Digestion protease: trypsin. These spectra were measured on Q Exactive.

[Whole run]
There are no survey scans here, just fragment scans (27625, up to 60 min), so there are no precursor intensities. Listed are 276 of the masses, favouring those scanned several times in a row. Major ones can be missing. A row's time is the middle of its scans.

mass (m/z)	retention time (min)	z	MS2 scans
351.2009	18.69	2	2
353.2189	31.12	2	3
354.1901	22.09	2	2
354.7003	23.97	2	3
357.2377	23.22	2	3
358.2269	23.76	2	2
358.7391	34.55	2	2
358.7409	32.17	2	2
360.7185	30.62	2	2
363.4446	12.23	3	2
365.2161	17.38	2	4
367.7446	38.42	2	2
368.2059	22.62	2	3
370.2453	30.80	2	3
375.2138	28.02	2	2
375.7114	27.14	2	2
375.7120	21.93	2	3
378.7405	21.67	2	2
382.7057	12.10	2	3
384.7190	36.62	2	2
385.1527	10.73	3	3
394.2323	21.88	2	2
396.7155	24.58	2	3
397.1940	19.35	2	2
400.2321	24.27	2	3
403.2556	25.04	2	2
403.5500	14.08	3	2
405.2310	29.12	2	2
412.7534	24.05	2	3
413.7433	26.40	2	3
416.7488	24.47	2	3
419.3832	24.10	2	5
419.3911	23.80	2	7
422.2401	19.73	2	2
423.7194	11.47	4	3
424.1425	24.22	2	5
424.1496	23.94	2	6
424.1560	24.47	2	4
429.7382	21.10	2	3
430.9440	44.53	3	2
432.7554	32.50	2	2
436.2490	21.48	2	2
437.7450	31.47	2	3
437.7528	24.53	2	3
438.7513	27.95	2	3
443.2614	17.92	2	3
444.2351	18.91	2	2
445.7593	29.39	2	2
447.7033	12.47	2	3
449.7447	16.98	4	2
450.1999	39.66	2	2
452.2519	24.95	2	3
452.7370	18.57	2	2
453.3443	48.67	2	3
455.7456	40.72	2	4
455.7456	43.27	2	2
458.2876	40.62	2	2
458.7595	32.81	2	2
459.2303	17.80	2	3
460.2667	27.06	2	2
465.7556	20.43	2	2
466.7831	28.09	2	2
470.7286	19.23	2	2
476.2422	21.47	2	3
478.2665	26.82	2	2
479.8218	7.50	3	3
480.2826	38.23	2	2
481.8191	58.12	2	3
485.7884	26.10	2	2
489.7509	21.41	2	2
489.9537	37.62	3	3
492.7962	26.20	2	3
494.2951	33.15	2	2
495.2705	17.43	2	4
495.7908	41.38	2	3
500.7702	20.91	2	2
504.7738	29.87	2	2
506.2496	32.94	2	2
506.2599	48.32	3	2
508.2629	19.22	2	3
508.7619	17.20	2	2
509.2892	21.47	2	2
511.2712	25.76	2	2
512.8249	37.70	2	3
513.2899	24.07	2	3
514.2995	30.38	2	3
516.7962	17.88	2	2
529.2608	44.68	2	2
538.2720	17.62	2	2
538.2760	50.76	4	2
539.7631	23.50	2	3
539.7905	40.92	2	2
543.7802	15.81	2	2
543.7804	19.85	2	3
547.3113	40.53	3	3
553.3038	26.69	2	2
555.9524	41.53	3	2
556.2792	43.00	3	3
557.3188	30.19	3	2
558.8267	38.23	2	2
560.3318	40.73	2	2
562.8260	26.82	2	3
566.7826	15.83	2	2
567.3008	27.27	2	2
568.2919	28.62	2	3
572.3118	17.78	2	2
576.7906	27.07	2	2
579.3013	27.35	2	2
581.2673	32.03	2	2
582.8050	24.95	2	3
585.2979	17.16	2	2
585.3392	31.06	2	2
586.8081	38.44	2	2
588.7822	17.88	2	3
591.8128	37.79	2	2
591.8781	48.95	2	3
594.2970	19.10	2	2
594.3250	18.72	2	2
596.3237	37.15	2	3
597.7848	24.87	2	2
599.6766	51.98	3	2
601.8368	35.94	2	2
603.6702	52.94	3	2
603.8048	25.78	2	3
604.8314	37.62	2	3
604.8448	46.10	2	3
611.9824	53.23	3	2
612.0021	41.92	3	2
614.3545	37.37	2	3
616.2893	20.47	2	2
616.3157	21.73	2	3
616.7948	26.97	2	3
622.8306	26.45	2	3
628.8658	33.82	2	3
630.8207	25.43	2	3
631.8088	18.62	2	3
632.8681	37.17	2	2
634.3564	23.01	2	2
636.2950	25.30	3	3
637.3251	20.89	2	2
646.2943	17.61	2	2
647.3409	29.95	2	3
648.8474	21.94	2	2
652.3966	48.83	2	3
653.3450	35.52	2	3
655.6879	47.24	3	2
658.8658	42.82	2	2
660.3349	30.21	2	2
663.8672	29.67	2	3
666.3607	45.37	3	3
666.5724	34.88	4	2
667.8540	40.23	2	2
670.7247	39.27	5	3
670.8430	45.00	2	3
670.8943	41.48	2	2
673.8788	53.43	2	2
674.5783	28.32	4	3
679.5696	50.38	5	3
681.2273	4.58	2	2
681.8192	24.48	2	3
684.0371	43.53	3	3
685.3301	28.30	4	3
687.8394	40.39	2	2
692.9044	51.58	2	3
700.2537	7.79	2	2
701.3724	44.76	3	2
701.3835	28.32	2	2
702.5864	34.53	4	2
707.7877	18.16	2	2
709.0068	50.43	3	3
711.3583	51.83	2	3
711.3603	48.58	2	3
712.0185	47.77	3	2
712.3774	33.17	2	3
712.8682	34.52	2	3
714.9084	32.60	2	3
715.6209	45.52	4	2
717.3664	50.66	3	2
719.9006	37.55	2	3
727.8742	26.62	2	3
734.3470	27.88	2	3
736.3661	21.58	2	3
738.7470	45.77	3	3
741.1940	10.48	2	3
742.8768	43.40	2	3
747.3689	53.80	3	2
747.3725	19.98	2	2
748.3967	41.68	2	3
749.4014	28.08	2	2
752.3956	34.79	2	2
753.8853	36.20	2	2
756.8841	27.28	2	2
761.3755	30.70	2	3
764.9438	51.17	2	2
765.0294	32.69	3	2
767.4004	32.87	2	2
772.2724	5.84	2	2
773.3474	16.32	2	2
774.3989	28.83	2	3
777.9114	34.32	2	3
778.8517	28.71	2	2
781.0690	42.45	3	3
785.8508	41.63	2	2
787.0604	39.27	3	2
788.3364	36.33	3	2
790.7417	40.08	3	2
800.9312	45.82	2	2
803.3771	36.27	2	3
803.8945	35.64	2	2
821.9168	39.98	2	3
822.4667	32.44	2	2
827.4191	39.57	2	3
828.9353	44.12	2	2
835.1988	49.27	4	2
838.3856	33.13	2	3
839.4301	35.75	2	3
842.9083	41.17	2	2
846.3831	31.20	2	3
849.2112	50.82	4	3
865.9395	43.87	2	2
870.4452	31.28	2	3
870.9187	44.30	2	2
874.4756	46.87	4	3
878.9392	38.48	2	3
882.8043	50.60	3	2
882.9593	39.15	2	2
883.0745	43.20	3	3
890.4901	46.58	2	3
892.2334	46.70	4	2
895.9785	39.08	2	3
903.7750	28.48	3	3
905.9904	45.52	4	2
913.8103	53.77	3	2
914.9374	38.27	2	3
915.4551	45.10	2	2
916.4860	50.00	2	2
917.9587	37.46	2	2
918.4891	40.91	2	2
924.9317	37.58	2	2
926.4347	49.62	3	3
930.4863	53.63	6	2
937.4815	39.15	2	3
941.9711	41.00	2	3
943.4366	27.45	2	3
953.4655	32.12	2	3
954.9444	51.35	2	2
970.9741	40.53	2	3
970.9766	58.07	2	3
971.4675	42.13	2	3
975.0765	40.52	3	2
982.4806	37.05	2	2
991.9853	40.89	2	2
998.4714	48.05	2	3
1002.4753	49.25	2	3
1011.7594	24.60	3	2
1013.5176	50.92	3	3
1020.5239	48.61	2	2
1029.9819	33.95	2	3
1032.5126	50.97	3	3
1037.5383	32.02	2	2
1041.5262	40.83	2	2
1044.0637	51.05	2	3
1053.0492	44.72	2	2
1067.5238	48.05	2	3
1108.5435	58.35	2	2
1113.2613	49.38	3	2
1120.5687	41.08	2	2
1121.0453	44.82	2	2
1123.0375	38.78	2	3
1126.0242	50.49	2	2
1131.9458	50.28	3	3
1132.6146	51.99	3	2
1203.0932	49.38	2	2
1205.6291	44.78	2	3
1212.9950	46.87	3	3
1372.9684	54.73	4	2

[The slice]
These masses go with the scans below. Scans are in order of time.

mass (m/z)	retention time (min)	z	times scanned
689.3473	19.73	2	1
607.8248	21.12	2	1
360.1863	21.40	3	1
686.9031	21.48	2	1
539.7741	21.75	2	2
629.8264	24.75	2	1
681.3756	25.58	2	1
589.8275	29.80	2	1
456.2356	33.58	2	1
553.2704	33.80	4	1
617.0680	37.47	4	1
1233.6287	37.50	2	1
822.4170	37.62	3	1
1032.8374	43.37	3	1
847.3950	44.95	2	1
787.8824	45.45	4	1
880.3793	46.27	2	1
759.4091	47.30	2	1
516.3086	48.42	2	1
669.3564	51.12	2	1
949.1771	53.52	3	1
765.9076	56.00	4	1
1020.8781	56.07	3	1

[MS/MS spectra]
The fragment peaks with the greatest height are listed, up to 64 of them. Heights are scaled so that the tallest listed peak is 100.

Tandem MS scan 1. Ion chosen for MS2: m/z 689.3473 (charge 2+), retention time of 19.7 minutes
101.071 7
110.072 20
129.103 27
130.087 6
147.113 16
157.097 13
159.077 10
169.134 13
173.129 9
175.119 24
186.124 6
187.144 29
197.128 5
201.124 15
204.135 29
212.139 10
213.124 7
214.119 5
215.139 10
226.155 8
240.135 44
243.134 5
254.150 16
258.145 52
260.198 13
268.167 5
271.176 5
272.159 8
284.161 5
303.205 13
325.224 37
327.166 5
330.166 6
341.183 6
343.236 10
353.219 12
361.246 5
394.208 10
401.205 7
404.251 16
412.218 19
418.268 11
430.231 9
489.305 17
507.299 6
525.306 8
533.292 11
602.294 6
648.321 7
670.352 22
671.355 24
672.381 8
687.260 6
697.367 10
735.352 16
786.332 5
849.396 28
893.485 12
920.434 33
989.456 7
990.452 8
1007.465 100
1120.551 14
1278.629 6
Annotated peaks:
ion	m/z
y1 +K	147.113
y2 +G	204.135
y3 +V	303.205
y4 +T	404.251
y5 +E	533.292
y6 +D	648.321
y7 +S	735.352
y8 +N	849.396
y9 +A	920.434
y10 +S	1007.465
y11 +I	1120.551
y13 +GT	1278.629
b2 +VG	157.097
b3 +T	258.145
y1-NH3	130.087
y2-H2O	186.124
y10-H2O	989.456
y12-H2O++	602.294
b3-H2O	240.135
b4-H2O	353.219
a2	129.103
internal GT	159.077
internal IS-CO	173.129
internal TI-CO	187.144
internal TI-H2O	197.128
internal IS	201.124
internal TI	215.139
internal GTI-H2O	254.150
internal GTI	272.159
internal ETV	330.166
y10-H2O iso1	990.452
Candidate: VGTISANSDETVGK
Assignment confidence: near certain

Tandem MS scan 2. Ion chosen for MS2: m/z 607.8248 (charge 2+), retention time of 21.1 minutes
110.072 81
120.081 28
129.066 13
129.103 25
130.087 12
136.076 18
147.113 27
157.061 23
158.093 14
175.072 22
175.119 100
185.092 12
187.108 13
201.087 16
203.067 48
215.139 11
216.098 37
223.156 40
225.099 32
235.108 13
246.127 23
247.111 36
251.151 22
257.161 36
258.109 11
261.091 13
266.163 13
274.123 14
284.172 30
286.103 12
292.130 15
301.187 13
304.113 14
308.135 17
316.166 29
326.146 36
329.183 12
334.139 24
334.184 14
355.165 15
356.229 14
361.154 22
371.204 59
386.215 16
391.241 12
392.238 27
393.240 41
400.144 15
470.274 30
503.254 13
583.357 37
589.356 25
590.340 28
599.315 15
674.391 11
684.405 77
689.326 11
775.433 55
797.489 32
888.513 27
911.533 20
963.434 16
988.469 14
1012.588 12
Annotated peaks:
ion	m/z
y1 +K	147.113
y2 +H	284.172
y3 +S	371.204
y4 +V	470.274
y5 +L	583.357
y6 +T	684.405
y7 +L	797.489
y8 +N	911.533
y9 +T	1012.588
b2 +SD	203.067
b3 +T	304.113
y1-H2O	129.103
y1-NH3	130.087
y2-H2O	266.163
b3-H2O	286.103
b4-H2O	400.144
a2	175.072
p-NH3++	599.315
internal TNL	329.183
imm H	110.072
Candidate: SDTNLTLVSHK
Assignment confidence: near certain

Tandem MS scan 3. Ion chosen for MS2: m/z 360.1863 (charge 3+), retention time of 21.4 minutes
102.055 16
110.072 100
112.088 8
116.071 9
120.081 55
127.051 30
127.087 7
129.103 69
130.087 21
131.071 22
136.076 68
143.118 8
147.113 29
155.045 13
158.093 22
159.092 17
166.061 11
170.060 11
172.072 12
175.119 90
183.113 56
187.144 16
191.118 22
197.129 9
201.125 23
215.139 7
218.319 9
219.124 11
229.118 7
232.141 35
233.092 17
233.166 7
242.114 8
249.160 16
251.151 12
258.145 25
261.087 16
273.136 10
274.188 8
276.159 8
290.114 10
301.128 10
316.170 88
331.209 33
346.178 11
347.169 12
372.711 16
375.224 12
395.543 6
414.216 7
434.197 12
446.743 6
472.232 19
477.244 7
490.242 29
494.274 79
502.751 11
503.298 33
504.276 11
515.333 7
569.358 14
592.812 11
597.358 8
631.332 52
Annotated peaks:
ion	m/z
y1 +R	175.119
y2 +V	274.188
y3 +G	331.209
y4 +Y	494.274
y5 +H	631.332
y5++	316.170
y6++ +I	372.711
b2 +GN	172.072
y1-NH3	158.093
y4-NH3	477.244
y8-NH3++	502.751
b2-NH3	155.045
internal IH	251.151
internal HY-CO	273.136
internal HY	301.128
internal YIH	414.216
imm H	110.072
imm R-NH3	112.088
imm Y	136.076
Candidate: GNYIHYGVR
Assignment confidence: near certain

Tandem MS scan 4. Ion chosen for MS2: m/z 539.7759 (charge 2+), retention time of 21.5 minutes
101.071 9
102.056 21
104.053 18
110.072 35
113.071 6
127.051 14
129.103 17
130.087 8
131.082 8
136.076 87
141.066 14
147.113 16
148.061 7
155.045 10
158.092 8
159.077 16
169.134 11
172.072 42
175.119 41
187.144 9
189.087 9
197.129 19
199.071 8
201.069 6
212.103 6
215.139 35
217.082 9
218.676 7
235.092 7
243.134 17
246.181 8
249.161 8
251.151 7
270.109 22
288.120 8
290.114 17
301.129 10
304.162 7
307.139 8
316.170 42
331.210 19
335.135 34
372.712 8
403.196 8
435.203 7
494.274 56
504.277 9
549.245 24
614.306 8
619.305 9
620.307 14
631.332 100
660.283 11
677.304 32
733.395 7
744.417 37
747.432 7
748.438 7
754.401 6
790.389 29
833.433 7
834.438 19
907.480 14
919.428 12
Same neutral mass as scan 3, in a different charge state and at about the same time. Recurring here: that scan's b2, y1, y3, y4, y5, y5++ and y6++.
Annotated peaks:
ion	m/z
y1 +R	175.119
y3 +GV	331.210
y4 +Y	494.274
y5 +H	631.332
y5++	316.170
y6 +I	744.417
y6++	372.712
y7 +Y	907.480
b2 +GN	172.072
b3 +Y	335.135
y1-NH3	158.092
y5-NH3	614.306
b2-NH3	155.045
a3	307.139
internal IH	251.151
internal HY	301.129
imm H	110.072
imm Y	136.076
Candidate: GNYIHYGVR
Assignment confidence: near certain

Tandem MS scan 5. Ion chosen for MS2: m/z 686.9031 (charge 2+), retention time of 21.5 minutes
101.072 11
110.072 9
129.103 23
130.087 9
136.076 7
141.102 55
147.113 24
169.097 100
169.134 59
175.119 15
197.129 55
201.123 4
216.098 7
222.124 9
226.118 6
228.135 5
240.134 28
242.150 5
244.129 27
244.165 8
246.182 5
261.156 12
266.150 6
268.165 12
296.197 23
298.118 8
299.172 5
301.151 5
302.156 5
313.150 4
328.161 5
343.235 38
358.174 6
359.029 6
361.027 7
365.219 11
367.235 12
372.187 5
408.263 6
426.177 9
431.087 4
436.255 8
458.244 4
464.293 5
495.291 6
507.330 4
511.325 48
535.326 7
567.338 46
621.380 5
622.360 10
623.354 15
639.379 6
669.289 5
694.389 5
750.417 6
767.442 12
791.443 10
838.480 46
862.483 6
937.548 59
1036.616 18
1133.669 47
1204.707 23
Annotated peaks:
ion	m/z
y1 +K	147.113
y2 +V	246.182
y3 +P	343.235
y5 +PA	511.325
y6 +Q	639.379
y7 +Q	767.442
y8 +A	838.480
y9 +V	937.548
y10 +V	1036.616
y11 +P	1133.669
y11++	567.338
y12 +A	1204.707
b2 +AP	169.097
b3 +A	240.134
b5 +PV	436.255
b6 +V	535.326
b9 +AQQ	862.483
y1-H2O	129.103
y1-NH3	130.087
y6-NH3	622.360
y7-NH3	750.417
b3-H2O	222.124
a2	141.102
a5	408.263
a6	507.330
internal PV-CO	169.134
internal PV	197.129
internal QP	226.118
internal PAP	266.150
internal APV	268.165
internal PVV	296.197
internal VAQ	299.172
internal AQQ	328.161
internal PAPV	365.219
internal APVV	367.235
internal PVVAQ	495.291
internal PVVAQQ	623.354
imm Q	101.072
Candidate: APAPVVAQQPAPVK
Assignment confidence: near certain

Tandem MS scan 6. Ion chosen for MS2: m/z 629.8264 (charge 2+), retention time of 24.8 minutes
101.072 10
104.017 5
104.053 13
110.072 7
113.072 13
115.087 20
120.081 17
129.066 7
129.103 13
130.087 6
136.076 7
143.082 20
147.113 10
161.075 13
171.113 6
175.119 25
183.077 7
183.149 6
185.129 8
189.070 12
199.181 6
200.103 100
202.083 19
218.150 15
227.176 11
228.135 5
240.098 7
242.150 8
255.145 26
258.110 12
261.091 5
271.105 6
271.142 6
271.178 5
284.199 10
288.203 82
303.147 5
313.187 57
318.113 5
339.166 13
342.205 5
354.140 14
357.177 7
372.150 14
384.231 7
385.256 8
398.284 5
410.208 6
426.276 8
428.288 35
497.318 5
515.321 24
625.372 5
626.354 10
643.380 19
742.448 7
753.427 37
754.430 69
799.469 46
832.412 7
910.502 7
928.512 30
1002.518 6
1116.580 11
Annotated peaks:
ion	m/z
y1 +K	147.113
y2 +A	218.150
y4 +PI	428.288
y5 +S	515.321
y6 +Q	643.380
y7 +V	742.448
y8 +G	799.469
y9 +E	928.512
y11 +GM	1116.580
b2 +AA	143.082
b3 +G	200.103
y1-H2O	129.103
y1-NH3	130.087
y6-H2O	625.372
y6-NH3	626.354
y6-H2O++	313.187
y9-H2O	910.502
a2	115.087
internal AG	129.066
internal GM-CO	161.075
internal IA	185.129
internal GM	189.070
internal VQ	228.135
internal ME	261.091
internal GME	318.113
imm Q	101.072
imm M	104.053
Candidate: AAGMEGVQSPIAK
Assignment confidence: near certain

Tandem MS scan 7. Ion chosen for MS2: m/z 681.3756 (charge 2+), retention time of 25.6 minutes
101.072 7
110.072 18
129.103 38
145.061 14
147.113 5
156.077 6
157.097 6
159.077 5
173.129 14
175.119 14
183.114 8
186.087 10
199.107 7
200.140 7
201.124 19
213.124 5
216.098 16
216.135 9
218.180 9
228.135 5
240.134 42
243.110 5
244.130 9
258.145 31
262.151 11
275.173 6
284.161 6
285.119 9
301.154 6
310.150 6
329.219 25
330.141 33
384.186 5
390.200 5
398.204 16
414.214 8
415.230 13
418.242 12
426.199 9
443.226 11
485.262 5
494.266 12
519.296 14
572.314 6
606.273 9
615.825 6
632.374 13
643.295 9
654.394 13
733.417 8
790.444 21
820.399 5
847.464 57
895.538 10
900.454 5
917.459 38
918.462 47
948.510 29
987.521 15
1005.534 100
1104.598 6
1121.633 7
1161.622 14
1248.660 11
Annotated peaks:
ion	m/z
y1 +R	175.119
y2 +S	262.151
y4 +GV	418.242
y6 +LT	632.374
y7 +T	733.417
y8 +G	790.444
y9 +G	847.464
y10 +T	948.510
y11 +G	1005.534
y12 +V	1104.598
y13 +G	1161.622
y14 +S	1248.660
b2 +IS	201.124
b3 +G	258.145
y9-H2O++	415.230
y11-H2O	987.521
y11-H2O++	494.266
y14-H2O++	615.825
b2-H2O	183.114
b3-H2O	240.134
a2	173.129
internal GV-CO	129.103
internal SG	145.061
internal GV	157.097
internal GT	159.077
internal GTG	216.098
internal SGV	244.130
Candidate: ISGVGTGGTLTGVSR
Assignment confidence: near certain

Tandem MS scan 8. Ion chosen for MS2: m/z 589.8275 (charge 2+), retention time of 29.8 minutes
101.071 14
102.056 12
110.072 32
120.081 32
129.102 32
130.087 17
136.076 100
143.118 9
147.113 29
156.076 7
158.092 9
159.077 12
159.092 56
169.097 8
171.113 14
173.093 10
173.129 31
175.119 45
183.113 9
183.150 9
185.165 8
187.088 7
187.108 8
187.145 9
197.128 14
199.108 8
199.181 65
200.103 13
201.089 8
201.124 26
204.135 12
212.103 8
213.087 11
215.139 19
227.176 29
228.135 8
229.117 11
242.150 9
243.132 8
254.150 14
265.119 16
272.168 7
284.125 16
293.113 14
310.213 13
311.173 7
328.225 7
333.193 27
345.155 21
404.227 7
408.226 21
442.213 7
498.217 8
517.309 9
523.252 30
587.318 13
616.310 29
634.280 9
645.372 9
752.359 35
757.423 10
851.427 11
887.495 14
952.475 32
Annotated peaks: no assignments
Candidate: not identified

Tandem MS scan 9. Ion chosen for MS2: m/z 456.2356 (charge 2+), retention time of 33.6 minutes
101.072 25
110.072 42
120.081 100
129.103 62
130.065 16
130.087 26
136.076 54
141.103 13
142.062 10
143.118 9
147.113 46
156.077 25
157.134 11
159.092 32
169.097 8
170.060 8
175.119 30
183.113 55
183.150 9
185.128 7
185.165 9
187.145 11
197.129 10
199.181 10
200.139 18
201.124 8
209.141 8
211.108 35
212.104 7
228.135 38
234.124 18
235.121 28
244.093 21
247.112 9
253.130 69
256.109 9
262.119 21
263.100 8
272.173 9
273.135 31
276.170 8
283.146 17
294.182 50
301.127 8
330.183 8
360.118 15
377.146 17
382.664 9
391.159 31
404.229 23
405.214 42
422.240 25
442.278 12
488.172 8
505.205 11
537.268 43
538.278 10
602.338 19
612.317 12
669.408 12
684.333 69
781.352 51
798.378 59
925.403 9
Annotated peaks:
ion	m/z
y1 +K	147.113
y2 +F	294.182
y3 +Q	422.240
y4 +D	537.268
y5 +F	684.333
y6 +N	798.378
b2 +LN	228.135
y1-H2O	129.103
y1-NH3	130.087
y2-H2O	276.170
y3-H2O	404.229
y3-NH3	405.214
y6-NH3	781.352
b2-NH3	211.108
a2	200.139
internal NFD	377.146
internal FDQ	391.159
internal NFDQ	505.205
imm Q	101.072
imm F	120.081
Candidate: LNFDQFK
Assignment confidence: near certain

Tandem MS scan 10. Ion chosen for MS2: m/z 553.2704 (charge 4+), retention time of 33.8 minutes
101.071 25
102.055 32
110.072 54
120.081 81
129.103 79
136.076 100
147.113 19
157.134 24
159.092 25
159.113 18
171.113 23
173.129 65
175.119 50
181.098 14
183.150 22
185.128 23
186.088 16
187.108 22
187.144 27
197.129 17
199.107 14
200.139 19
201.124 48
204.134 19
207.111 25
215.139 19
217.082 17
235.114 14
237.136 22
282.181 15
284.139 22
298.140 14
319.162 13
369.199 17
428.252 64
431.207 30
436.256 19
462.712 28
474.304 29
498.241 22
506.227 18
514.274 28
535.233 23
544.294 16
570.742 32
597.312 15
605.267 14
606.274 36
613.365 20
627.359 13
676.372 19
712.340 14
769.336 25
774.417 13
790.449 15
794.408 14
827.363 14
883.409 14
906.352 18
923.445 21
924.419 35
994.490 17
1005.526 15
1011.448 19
Annotated peaks:
ion	m/z
y1 +R	175.119
y3 +GH	369.199
y4 +E	498.241
y5 +V	597.312
y6 +D	712.340
y7 +D	827.363
y8 +P	924.419
y8++	462.712
y9 +S	1011.448
y9++	506.227
b2 +AK	200.139
internal PWF	431.207
internal PWFI	544.294
imm E	102.055
imm H	110.072
imm F	120.081
imm W	159.092
Candidate: AKPWFIEEPTSPDDVEGHR
Assignment confidence: near certain

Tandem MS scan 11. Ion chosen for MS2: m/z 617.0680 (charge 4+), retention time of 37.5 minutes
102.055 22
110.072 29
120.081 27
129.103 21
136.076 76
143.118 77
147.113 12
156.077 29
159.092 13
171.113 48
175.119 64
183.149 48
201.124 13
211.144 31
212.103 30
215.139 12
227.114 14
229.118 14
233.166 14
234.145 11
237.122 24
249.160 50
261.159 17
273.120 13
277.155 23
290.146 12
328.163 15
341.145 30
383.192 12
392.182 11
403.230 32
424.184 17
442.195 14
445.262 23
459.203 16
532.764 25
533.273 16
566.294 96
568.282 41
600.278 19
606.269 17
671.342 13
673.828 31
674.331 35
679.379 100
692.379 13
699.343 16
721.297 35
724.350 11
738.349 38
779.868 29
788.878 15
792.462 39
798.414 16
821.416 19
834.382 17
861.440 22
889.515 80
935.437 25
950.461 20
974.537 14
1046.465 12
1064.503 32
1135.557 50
Annotated peaks:
ion	m/z
y1 +R	175.119
y2 +D	290.146
y3 +I	403.230
y4 +Y	566.294
y5 +L	679.379
y6 +L	792.462
y7 +P	889.515
y7++	445.262
b2 +LY	277.155
b3 +D	392.182
b5 +AH	600.278
b6 +V	699.343
b7 +V	798.414
b9++ +HE	532.764
b10 +A	1135.557
b10++	568.282
b12++ +PN	673.828
b13++ +E	738.349
b14++ +T	788.878
y2-NH3	273.120
b14-H2O++	779.868
a2	249.160
internal PL-CO	183.149
internal ID-CO	201.124
internal PL	211.144
internal PN	212.103
internal ID	229.118
internal PNE	341.145
internal PNET	442.195
imm E	102.055
imm H	110.072
imm Y	136.076
b12++ iso1	674.331
Candidate: LYDAHVVHEAPNETPLLYIDR
Assignment confidence: near certain

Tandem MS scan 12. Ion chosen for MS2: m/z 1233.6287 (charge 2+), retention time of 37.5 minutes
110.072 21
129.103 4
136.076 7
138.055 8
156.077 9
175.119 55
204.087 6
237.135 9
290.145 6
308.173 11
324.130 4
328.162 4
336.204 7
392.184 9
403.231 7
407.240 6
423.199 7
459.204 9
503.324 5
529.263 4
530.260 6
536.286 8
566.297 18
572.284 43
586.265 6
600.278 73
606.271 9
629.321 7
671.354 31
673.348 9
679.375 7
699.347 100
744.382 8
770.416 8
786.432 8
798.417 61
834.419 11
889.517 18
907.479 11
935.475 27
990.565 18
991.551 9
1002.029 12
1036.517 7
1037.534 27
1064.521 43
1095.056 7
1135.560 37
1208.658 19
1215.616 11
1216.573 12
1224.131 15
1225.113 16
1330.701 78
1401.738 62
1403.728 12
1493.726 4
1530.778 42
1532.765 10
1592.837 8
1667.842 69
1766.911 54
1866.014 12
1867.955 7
Annotated peaks:
ion	m/z
y1 +R	175.119
y2 +D	290.145
y3 +I	403.231
y4 +Y	566.297
y5 +L	679.375
y7 +PL	889.517
y8 +T	990.565
y11 +PNE	1330.701
y12 +A	1401.738
y13 +E	1530.778
y14 +H	1667.842
y14++	834.419
y15 +V	1766.911
y17++ +HV	1002.029
y18++ +A	1037.534
y19++ +D	1095.056
b3 +LYD	392.184
b5 +AH	600.278
b6 +V	699.347
b7 +V	798.417
b8 +H	935.475
b9 +E	1064.521
b10 +A	1135.560
a5	572.284
a6	671.354
a7	770.416
a8	907.479
a9	1036.517
p-H2O++	1224.131
internal HV	237.135
internal AHV	308.173
internal DAH	324.130
internal HVV	336.204
internal AHVV	407.240
internal DAHV	423.199
internal LLYI	503.324
imm H	110.072
imm Y	136.076
Candidate: LYDAHVVHEAPNETPLLYIDR isolated at M+1
Assignment confidence: near certain

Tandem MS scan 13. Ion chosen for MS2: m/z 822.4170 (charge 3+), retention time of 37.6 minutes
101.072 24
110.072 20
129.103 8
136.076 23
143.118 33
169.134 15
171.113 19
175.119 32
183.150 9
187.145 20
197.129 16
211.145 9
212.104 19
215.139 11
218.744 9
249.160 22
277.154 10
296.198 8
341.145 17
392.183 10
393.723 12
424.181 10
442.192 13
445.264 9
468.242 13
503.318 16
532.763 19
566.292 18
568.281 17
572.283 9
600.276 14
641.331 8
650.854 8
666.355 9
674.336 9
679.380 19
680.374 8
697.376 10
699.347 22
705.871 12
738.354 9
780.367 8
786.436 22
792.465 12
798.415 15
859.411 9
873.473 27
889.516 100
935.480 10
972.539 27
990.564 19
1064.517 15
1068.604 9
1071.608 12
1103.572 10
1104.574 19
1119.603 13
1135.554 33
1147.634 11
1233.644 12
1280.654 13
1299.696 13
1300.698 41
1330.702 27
The same neutral mass as scan 11, in a different charge state and at about the same time. Shared peaks include scan 11's b10++, b13++, y1, y4, y5, y6, y7 and y7++.
Annotated peaks:
ion	m/z
y1 +R	175.119
y4 +YID	566.292
y5 +L	679.380
y6 +L	792.465
y7 +P	889.516
y7++	445.264
y8 +T	990.564
y9 +E	1119.603
y10 +N	1233.644
y11 +P	1330.702
b2 +LY	277.154
b3 +D	392.183
b5 +AH	600.276
b6 +V	699.347
b7 +V	798.415
b8 +H	935.480
b8++	468.242
b9 +E	1064.517
b9++	532.763
b10 +A	1135.554
b10++	568.281
b13++ +PNE	738.354
b14-NH3++	780.367
a2	249.160
a5	572.283
internal PL-CO	183.150
internal PL	211.145
internal PN	212.104
internal PNE	341.145
internal PNET	442.192
imm H	110.072
imm Y	136.076
Candidate: LYDAHVVHEAPNETPLLYIDR
Assignment confidence: very likely

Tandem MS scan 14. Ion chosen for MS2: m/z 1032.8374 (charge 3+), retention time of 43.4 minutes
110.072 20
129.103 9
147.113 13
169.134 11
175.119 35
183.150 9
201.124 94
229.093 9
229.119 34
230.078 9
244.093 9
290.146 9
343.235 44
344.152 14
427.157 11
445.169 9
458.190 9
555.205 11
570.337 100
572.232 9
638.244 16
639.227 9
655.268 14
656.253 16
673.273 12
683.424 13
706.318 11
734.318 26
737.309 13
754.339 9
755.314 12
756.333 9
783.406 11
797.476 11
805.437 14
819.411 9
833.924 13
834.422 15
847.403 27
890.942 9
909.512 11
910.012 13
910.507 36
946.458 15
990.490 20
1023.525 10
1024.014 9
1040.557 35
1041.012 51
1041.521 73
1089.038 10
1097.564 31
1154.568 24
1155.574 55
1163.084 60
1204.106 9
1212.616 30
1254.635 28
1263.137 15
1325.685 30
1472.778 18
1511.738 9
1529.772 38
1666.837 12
Annotated peaks:
ion	m/z
y1 +R	175.119
y5	570.337
y6 +L	683.424
y7 +N	797.476
y9 +EN	1040.557
y10 +D	1155.574
y11 +V	1254.635
y12 +A	1325.685
y13 +F	1472.778
y14 +G	1529.772
y15 +H	1666.837
y15++	833.924
y16++ +N	890.942
y18++ +AQ	990.490
y19++ +T	1041.012
y20++ +I	1097.564
y21++ +M	1163.084
y22++ +V	1212.616
y23++ +T	1263.137
b2 +DL	229.119
b4 +DN	458.190
b5 +N	572.232
b6 +T	673.273
y9-NH3	1023.525
y17-NH3++	946.458
y20-NH3++	1089.038
y21-NH3++	1154.568
y22-NH3++	1204.106
b5-NH3	555.205
b6-H2O	655.268
b6-NH3	656.253
b7-H2O	754.339
b7-NH3	755.314
a2	201.124
internal NN	229.093
internal DN	230.078
internal EN	244.093
internal DNNT	445.169
imm H	110.072
y15++ iso1	834.422
y19++ iso1	1041.521
Candidate: DLDNNTVMITAQNHGFAVDENNLPANLR
Assignment confidence: near certain

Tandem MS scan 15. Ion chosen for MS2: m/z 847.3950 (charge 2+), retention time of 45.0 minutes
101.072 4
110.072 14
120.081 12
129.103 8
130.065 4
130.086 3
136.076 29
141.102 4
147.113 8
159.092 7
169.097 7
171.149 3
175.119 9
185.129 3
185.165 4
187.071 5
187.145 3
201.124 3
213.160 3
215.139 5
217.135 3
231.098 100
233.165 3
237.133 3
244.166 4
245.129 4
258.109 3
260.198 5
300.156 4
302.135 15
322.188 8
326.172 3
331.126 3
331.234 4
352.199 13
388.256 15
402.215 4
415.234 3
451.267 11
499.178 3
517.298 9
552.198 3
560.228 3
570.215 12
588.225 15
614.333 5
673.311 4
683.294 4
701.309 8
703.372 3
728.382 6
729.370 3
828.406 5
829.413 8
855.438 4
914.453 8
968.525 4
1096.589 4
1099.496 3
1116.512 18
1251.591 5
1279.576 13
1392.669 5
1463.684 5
Annotated peaks:
ion	m/z
y2 +PD	231.098
y3 +A	302.135
b2 +TL	215.139
b3 +H	352.199
b4 +V	451.267
b5 +Y	614.333
b7 +NW	914.453
b9 +SD	1116.512
b10 +Y	1279.576
b11 +I	1392.669
b12 +A	1463.684
b9-NH3	1099.496
a2	187.145
internal AP-CO	141.102
internal AP	169.097
internal IA	185.129
internal HV	237.133
imm H	110.072
imm Y	136.076
imm W	159.092
Candidate: TLHVYNWSDYIAPD
Assignment confidence: near certain

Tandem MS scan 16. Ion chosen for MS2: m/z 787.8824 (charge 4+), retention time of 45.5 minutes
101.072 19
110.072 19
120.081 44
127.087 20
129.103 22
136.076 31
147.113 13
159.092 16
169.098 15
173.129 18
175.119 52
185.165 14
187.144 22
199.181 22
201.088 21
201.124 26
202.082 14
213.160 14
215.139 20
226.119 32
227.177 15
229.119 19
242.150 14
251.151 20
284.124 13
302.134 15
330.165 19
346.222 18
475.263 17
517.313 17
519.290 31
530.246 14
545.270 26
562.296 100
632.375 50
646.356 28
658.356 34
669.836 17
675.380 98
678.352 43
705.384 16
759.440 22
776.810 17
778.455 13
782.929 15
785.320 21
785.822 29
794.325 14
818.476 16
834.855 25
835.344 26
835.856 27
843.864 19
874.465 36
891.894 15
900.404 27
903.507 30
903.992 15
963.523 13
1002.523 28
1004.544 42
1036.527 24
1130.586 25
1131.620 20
Annotated peaks: no assignments
Candidate: not identified

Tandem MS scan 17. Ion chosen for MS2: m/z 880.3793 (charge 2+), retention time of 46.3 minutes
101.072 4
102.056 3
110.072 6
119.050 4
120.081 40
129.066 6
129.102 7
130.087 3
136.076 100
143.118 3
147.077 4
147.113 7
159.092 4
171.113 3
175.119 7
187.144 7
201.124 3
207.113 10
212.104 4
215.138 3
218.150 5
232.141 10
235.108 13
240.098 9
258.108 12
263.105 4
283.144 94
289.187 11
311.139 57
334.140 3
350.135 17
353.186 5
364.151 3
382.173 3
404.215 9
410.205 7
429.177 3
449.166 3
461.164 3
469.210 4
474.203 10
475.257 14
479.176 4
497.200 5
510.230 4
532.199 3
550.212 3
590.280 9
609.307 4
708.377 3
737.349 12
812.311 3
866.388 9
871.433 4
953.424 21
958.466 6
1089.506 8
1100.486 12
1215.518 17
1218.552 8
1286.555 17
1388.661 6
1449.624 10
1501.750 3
Annotated peaks:
ion	m/z
y1 +K	147.113
y2 +A	218.150
y3 +A	289.187
y4 +D	404.215
y5 +A	475.257
y6 +D	590.280
y7 +F	737.349
y8 +E	866.388
y9 +S	953.424
y10 +F	1100.486
y11 +D	1215.518
y12 +A	1286.555
y13 +Y	1449.624
b2 +YF	311.139
b3 +Y	474.203
y1-H2O	129.102
y1-NH3	130.087
y2-NH3	201.124
a2	283.144
internal YA-CO	207.113
internal YA	235.108
internal ADA	258.108
internal DF	263.105
internal ADF	334.140
internal YAD	350.135
internal FSE	364.151
internal FDAD	449.166
internal DFSE	479.176
internal FYAD	497.200
imm E	102.056
imm F	120.081
imm Y	136.076
Candidate: YFYADFSEFDADAAK
Assignment confidence: near certain

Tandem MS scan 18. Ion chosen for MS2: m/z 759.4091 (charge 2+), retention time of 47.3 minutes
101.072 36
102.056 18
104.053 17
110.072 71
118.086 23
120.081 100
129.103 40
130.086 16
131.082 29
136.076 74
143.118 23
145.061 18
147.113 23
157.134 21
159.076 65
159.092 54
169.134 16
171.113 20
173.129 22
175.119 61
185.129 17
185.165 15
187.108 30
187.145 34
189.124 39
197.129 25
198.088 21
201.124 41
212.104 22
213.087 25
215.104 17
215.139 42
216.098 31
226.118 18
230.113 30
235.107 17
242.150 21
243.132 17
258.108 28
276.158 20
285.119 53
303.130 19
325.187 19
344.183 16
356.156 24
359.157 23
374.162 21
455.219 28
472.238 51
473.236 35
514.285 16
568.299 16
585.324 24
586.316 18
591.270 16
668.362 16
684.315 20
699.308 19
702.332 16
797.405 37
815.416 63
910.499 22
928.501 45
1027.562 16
Annotated peaks:
ion	m/z
y1 +V	118.086
y2 +A	189.124
y3 +S	276.158
b2 +IT	215.139
b4 +QE	472.238
b5 +L	585.324
b7 +TE	815.416
b8 +I	928.501
b9 +V	1027.562
y2-H2O	171.113
y6-H2O	473.236
b2-H2O	197.129
b3-H2O	325.187
b4-NH3	455.219
b5-NH3	568.299
b6-H2O	668.362
b7-H2O	797.405
b8-H2O	910.499
a2	187.145
internal SGA-H2O	198.088
internal ASA-H2O	212.104
internal SGA	216.098
internal ASA	230.113
internal SGAS	303.130
internal ELT	344.183
internal TQE	359.157
imm Q	101.072
imm E	102.056
Candidate: ITQELTEIVSGASAV
Assignment confidence: near certain

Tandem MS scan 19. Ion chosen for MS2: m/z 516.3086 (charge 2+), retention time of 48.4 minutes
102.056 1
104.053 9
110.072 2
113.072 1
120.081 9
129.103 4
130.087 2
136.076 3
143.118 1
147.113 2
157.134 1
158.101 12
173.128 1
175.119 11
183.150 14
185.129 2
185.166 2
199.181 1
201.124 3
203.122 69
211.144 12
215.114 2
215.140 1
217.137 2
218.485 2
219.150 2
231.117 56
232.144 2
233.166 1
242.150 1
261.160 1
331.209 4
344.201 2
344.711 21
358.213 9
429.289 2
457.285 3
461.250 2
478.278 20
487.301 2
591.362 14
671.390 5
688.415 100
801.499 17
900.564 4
Annotated peaks:
ion	m/z
y1 +R	175.119
y2 +G	232.144
y3 +V	331.209
y4 +F	478.278
y5 +L	591.362
y6 +P	688.415
y6++	344.711
y7 +I	801.499
y8 +V	900.564
b2 +MV	231.117
b3 +I	344.201
y2-NH3	215.114
y4-NH3	461.250
y6-NH3	671.390
a2	203.122
internal IP-CO	183.150
internal IP	211.144
internal LF-CO	233.166
internal LF	261.160
internal PLF	358.213
internal PLFV	457.285
imm M	104.053
imm F	120.081
Candidate: MVIPLFVGR
Assignment confidence: near certain

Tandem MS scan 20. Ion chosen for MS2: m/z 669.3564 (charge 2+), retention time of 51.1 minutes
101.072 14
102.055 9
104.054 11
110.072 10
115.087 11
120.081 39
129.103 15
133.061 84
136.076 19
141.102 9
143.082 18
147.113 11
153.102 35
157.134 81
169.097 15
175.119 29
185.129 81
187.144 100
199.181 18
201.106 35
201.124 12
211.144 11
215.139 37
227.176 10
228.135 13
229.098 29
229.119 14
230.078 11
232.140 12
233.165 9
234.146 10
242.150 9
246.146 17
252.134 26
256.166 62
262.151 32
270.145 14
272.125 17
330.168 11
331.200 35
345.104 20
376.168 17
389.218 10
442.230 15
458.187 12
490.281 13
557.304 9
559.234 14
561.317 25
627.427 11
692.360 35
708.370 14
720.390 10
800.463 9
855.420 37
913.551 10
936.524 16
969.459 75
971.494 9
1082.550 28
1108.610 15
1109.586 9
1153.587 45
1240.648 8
Annotated peaks:
ion	m/z
y1 +R	175.119
y4 +ALM	490.281
y5 +A	561.317
y6 +M	692.360
y7 +Y	855.420
y8 +N	969.459
y9 +I	1082.550
y10 +A	1153.587
b2 +AI	185.129
b3 +A	256.166
a2	157.134
imm M	104.054
imm Y	136.076
Candidate: AIAINYMAALMR
Assignment confidence: near certain

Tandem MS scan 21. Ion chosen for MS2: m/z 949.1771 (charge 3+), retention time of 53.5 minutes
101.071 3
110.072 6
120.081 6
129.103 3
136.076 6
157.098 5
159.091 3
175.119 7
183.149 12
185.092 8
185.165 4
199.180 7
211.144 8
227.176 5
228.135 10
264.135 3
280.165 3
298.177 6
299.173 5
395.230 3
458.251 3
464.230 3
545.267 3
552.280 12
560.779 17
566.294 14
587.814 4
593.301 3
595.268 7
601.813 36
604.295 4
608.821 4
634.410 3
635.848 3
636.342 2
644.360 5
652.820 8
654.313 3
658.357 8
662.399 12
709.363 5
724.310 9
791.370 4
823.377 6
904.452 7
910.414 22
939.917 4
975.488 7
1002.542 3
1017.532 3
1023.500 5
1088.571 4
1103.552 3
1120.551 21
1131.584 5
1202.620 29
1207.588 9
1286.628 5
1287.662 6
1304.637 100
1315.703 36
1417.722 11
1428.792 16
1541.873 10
Annotated peaks:
ion	m/z
y1 +R	175.119
y4 +SAM	464.230
y5 +M	595.268
y6 +E	724.310
y7 +V	823.377
y8 +S	910.414
y9 +I	1023.500
y10 +P	1120.551
y10++	560.779
y11 +S	1207.588
y11++	604.295
y12 +P	1304.637
y12++	652.820
y13 +L	1417.722
y13++	709.363
b2 +VQ	228.135
b3 +A	299.173
b6 +LLH	662.399
b9 +PNE	1002.542
b10 +E	1131.584
b10++	566.294
b11 +A	1202.620
b11++	601.813
b12 +L	1315.703
b12++	658.357
b13 +I	1428.792
b14 +L	1541.873
y12-H2O	1286.628
b4-NH3	395.230
b11-NH3++	593.301
internal PS-CO	157.098
internal LP-CO	183.149
internal PS	185.092
internal LL-CO	199.180
internal LP	211.144
internal LL	227.176
internal LPS-H2O	280.165
internal LPS	298.177
internal PNEEAL	654.313
imm Q	101.071
imm H	110.072
Candidate: VQALLHPNEEALILPSPISVEMSAMR
Assignment confidence: very likely

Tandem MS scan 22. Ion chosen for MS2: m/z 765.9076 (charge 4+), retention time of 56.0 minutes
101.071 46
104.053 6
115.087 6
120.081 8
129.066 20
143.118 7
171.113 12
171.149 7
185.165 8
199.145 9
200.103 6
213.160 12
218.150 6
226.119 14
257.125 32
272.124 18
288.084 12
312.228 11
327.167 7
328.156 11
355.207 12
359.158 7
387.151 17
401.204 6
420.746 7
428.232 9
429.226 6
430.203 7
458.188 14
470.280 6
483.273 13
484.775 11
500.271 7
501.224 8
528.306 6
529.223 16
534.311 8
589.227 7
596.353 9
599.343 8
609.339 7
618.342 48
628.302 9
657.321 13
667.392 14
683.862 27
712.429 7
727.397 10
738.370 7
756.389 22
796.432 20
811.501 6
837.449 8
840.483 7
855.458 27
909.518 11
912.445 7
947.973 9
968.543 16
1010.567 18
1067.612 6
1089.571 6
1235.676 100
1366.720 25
Annotated peaks:
ion	m/z
y2 +AK	218.150
y3 +H	355.207
y4 +Q	483.273
y5 +I	596.353
y6 +A	667.392
y7 +E	796.432
y8 +I	909.518
y9 +T	1010.567
y11 +PQ	1235.676
y11++	618.342
y12 +M	1366.720
y12++	683.862
y17++	912.445
y18++ +A	947.973
b2 +GA	129.066
b3 +Q	257.125
b7	657.321
b8 +V	756.389
b9 +V	855.458
b10 +L	968.543
b11 +V	1067.612
y11-H2O++	609.339
b9-H2O	837.449
a2	101.071
internal VA-CO	143.118
internal VA	171.113
internal VV-CO	171.149
internal IV-CO	185.165
internal VV	199.145
internal AQ	200.103
internal IV	213.160
internal PQ	226.119
internal DGV	272.124
internal DDG	288.084
internal IVV	312.228
internal PQT	327.167
internal DDGV	387.151
internal ATDI	401.204
imm M	104.053
Candidate: GAQATDIVVLVVAADDGVMPQTIEAIQHAK
Assignment confidence: near certain

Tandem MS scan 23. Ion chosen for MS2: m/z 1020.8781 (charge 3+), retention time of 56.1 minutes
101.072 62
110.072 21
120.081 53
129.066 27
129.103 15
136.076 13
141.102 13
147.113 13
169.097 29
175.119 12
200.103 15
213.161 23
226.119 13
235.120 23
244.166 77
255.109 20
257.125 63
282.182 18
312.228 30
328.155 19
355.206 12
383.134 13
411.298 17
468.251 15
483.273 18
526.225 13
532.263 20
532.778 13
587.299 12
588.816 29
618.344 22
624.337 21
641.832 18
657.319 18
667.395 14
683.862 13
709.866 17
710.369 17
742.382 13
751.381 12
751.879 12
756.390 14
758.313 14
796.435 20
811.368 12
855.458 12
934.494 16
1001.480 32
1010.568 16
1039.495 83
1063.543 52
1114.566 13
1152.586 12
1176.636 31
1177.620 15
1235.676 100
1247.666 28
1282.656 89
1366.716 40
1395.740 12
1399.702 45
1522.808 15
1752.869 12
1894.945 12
The same neutral mass as scan 22, in a different charge state and at about the same time. Recurring here: that scan's y4, y6, y7, y9, y11, y11++, y12 and y12++.
Annotated peaks:
ion	m/z
y1 +K	147.113
y3 +HA	355.206
y4 +Q	483.273
y6 +AI	667.395
y7 +E	796.435
y9 +TI	1010.568
y11 +PQ	1235.676
y11++	618.344
y12 +M	1366.716
y12++	683.862
y14 +GV	1522.808
y16 +DD	1752.869
y18 +AA	1894.945
b2 +GA	129.066
b3 +Q	257.125
b4 +A	328.155
b7 +TDI	657.319
b8 +V	756.390
b9 +V	855.458
y1-H2O	129.103
b6-H2O	526.225
a2	101.072
internal IVV	312.228
internal VVLV	411.298
imm H	110.072
Candidate: GAQATDIVVLVVAADDGVMPQTIEAIQHAK
Assignment confidence: near certain

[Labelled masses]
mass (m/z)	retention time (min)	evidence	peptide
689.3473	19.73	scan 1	VGTISANSDETVGK
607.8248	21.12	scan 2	SDTNLTLVSHK
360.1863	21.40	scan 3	GNYIHYGVR
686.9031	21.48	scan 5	APAPVVAQQPAPVK
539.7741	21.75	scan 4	GNYIHYGVR
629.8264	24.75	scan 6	AAGMEGVQSPIAK
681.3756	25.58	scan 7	ISGVGTGGTLTGVSR
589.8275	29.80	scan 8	no label
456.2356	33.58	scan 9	LNFDQFK
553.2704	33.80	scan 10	AKPWFIEEPTSPDDVEGHR
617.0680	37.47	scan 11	LYDAHVVHEAPNETPLLYIDR
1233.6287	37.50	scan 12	LYDAHVVHEAPNETPLLYIDR isolated at M+1
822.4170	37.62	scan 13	LYDAHVVHEAPNETPLLYIDR
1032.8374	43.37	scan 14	DLDNNTVMITAQNHGFAVDENNLPANLR
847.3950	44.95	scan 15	TLHVYNWSDYIAPD
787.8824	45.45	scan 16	no label
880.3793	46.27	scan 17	YFYADFSEFDADAAK
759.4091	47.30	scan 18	ITQELTEIVSGASAV
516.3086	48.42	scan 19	MVIPLFVGR
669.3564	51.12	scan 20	AIAINYMAALMR
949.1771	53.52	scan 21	VQALLHPNEEALILPSPISVEMSAMR
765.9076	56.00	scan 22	GAQATDIVVLVVAADDGVMPQTIEAIQHAK
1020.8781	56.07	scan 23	GAQATDIVVLVVAADDGVMPQTIEAIQHAK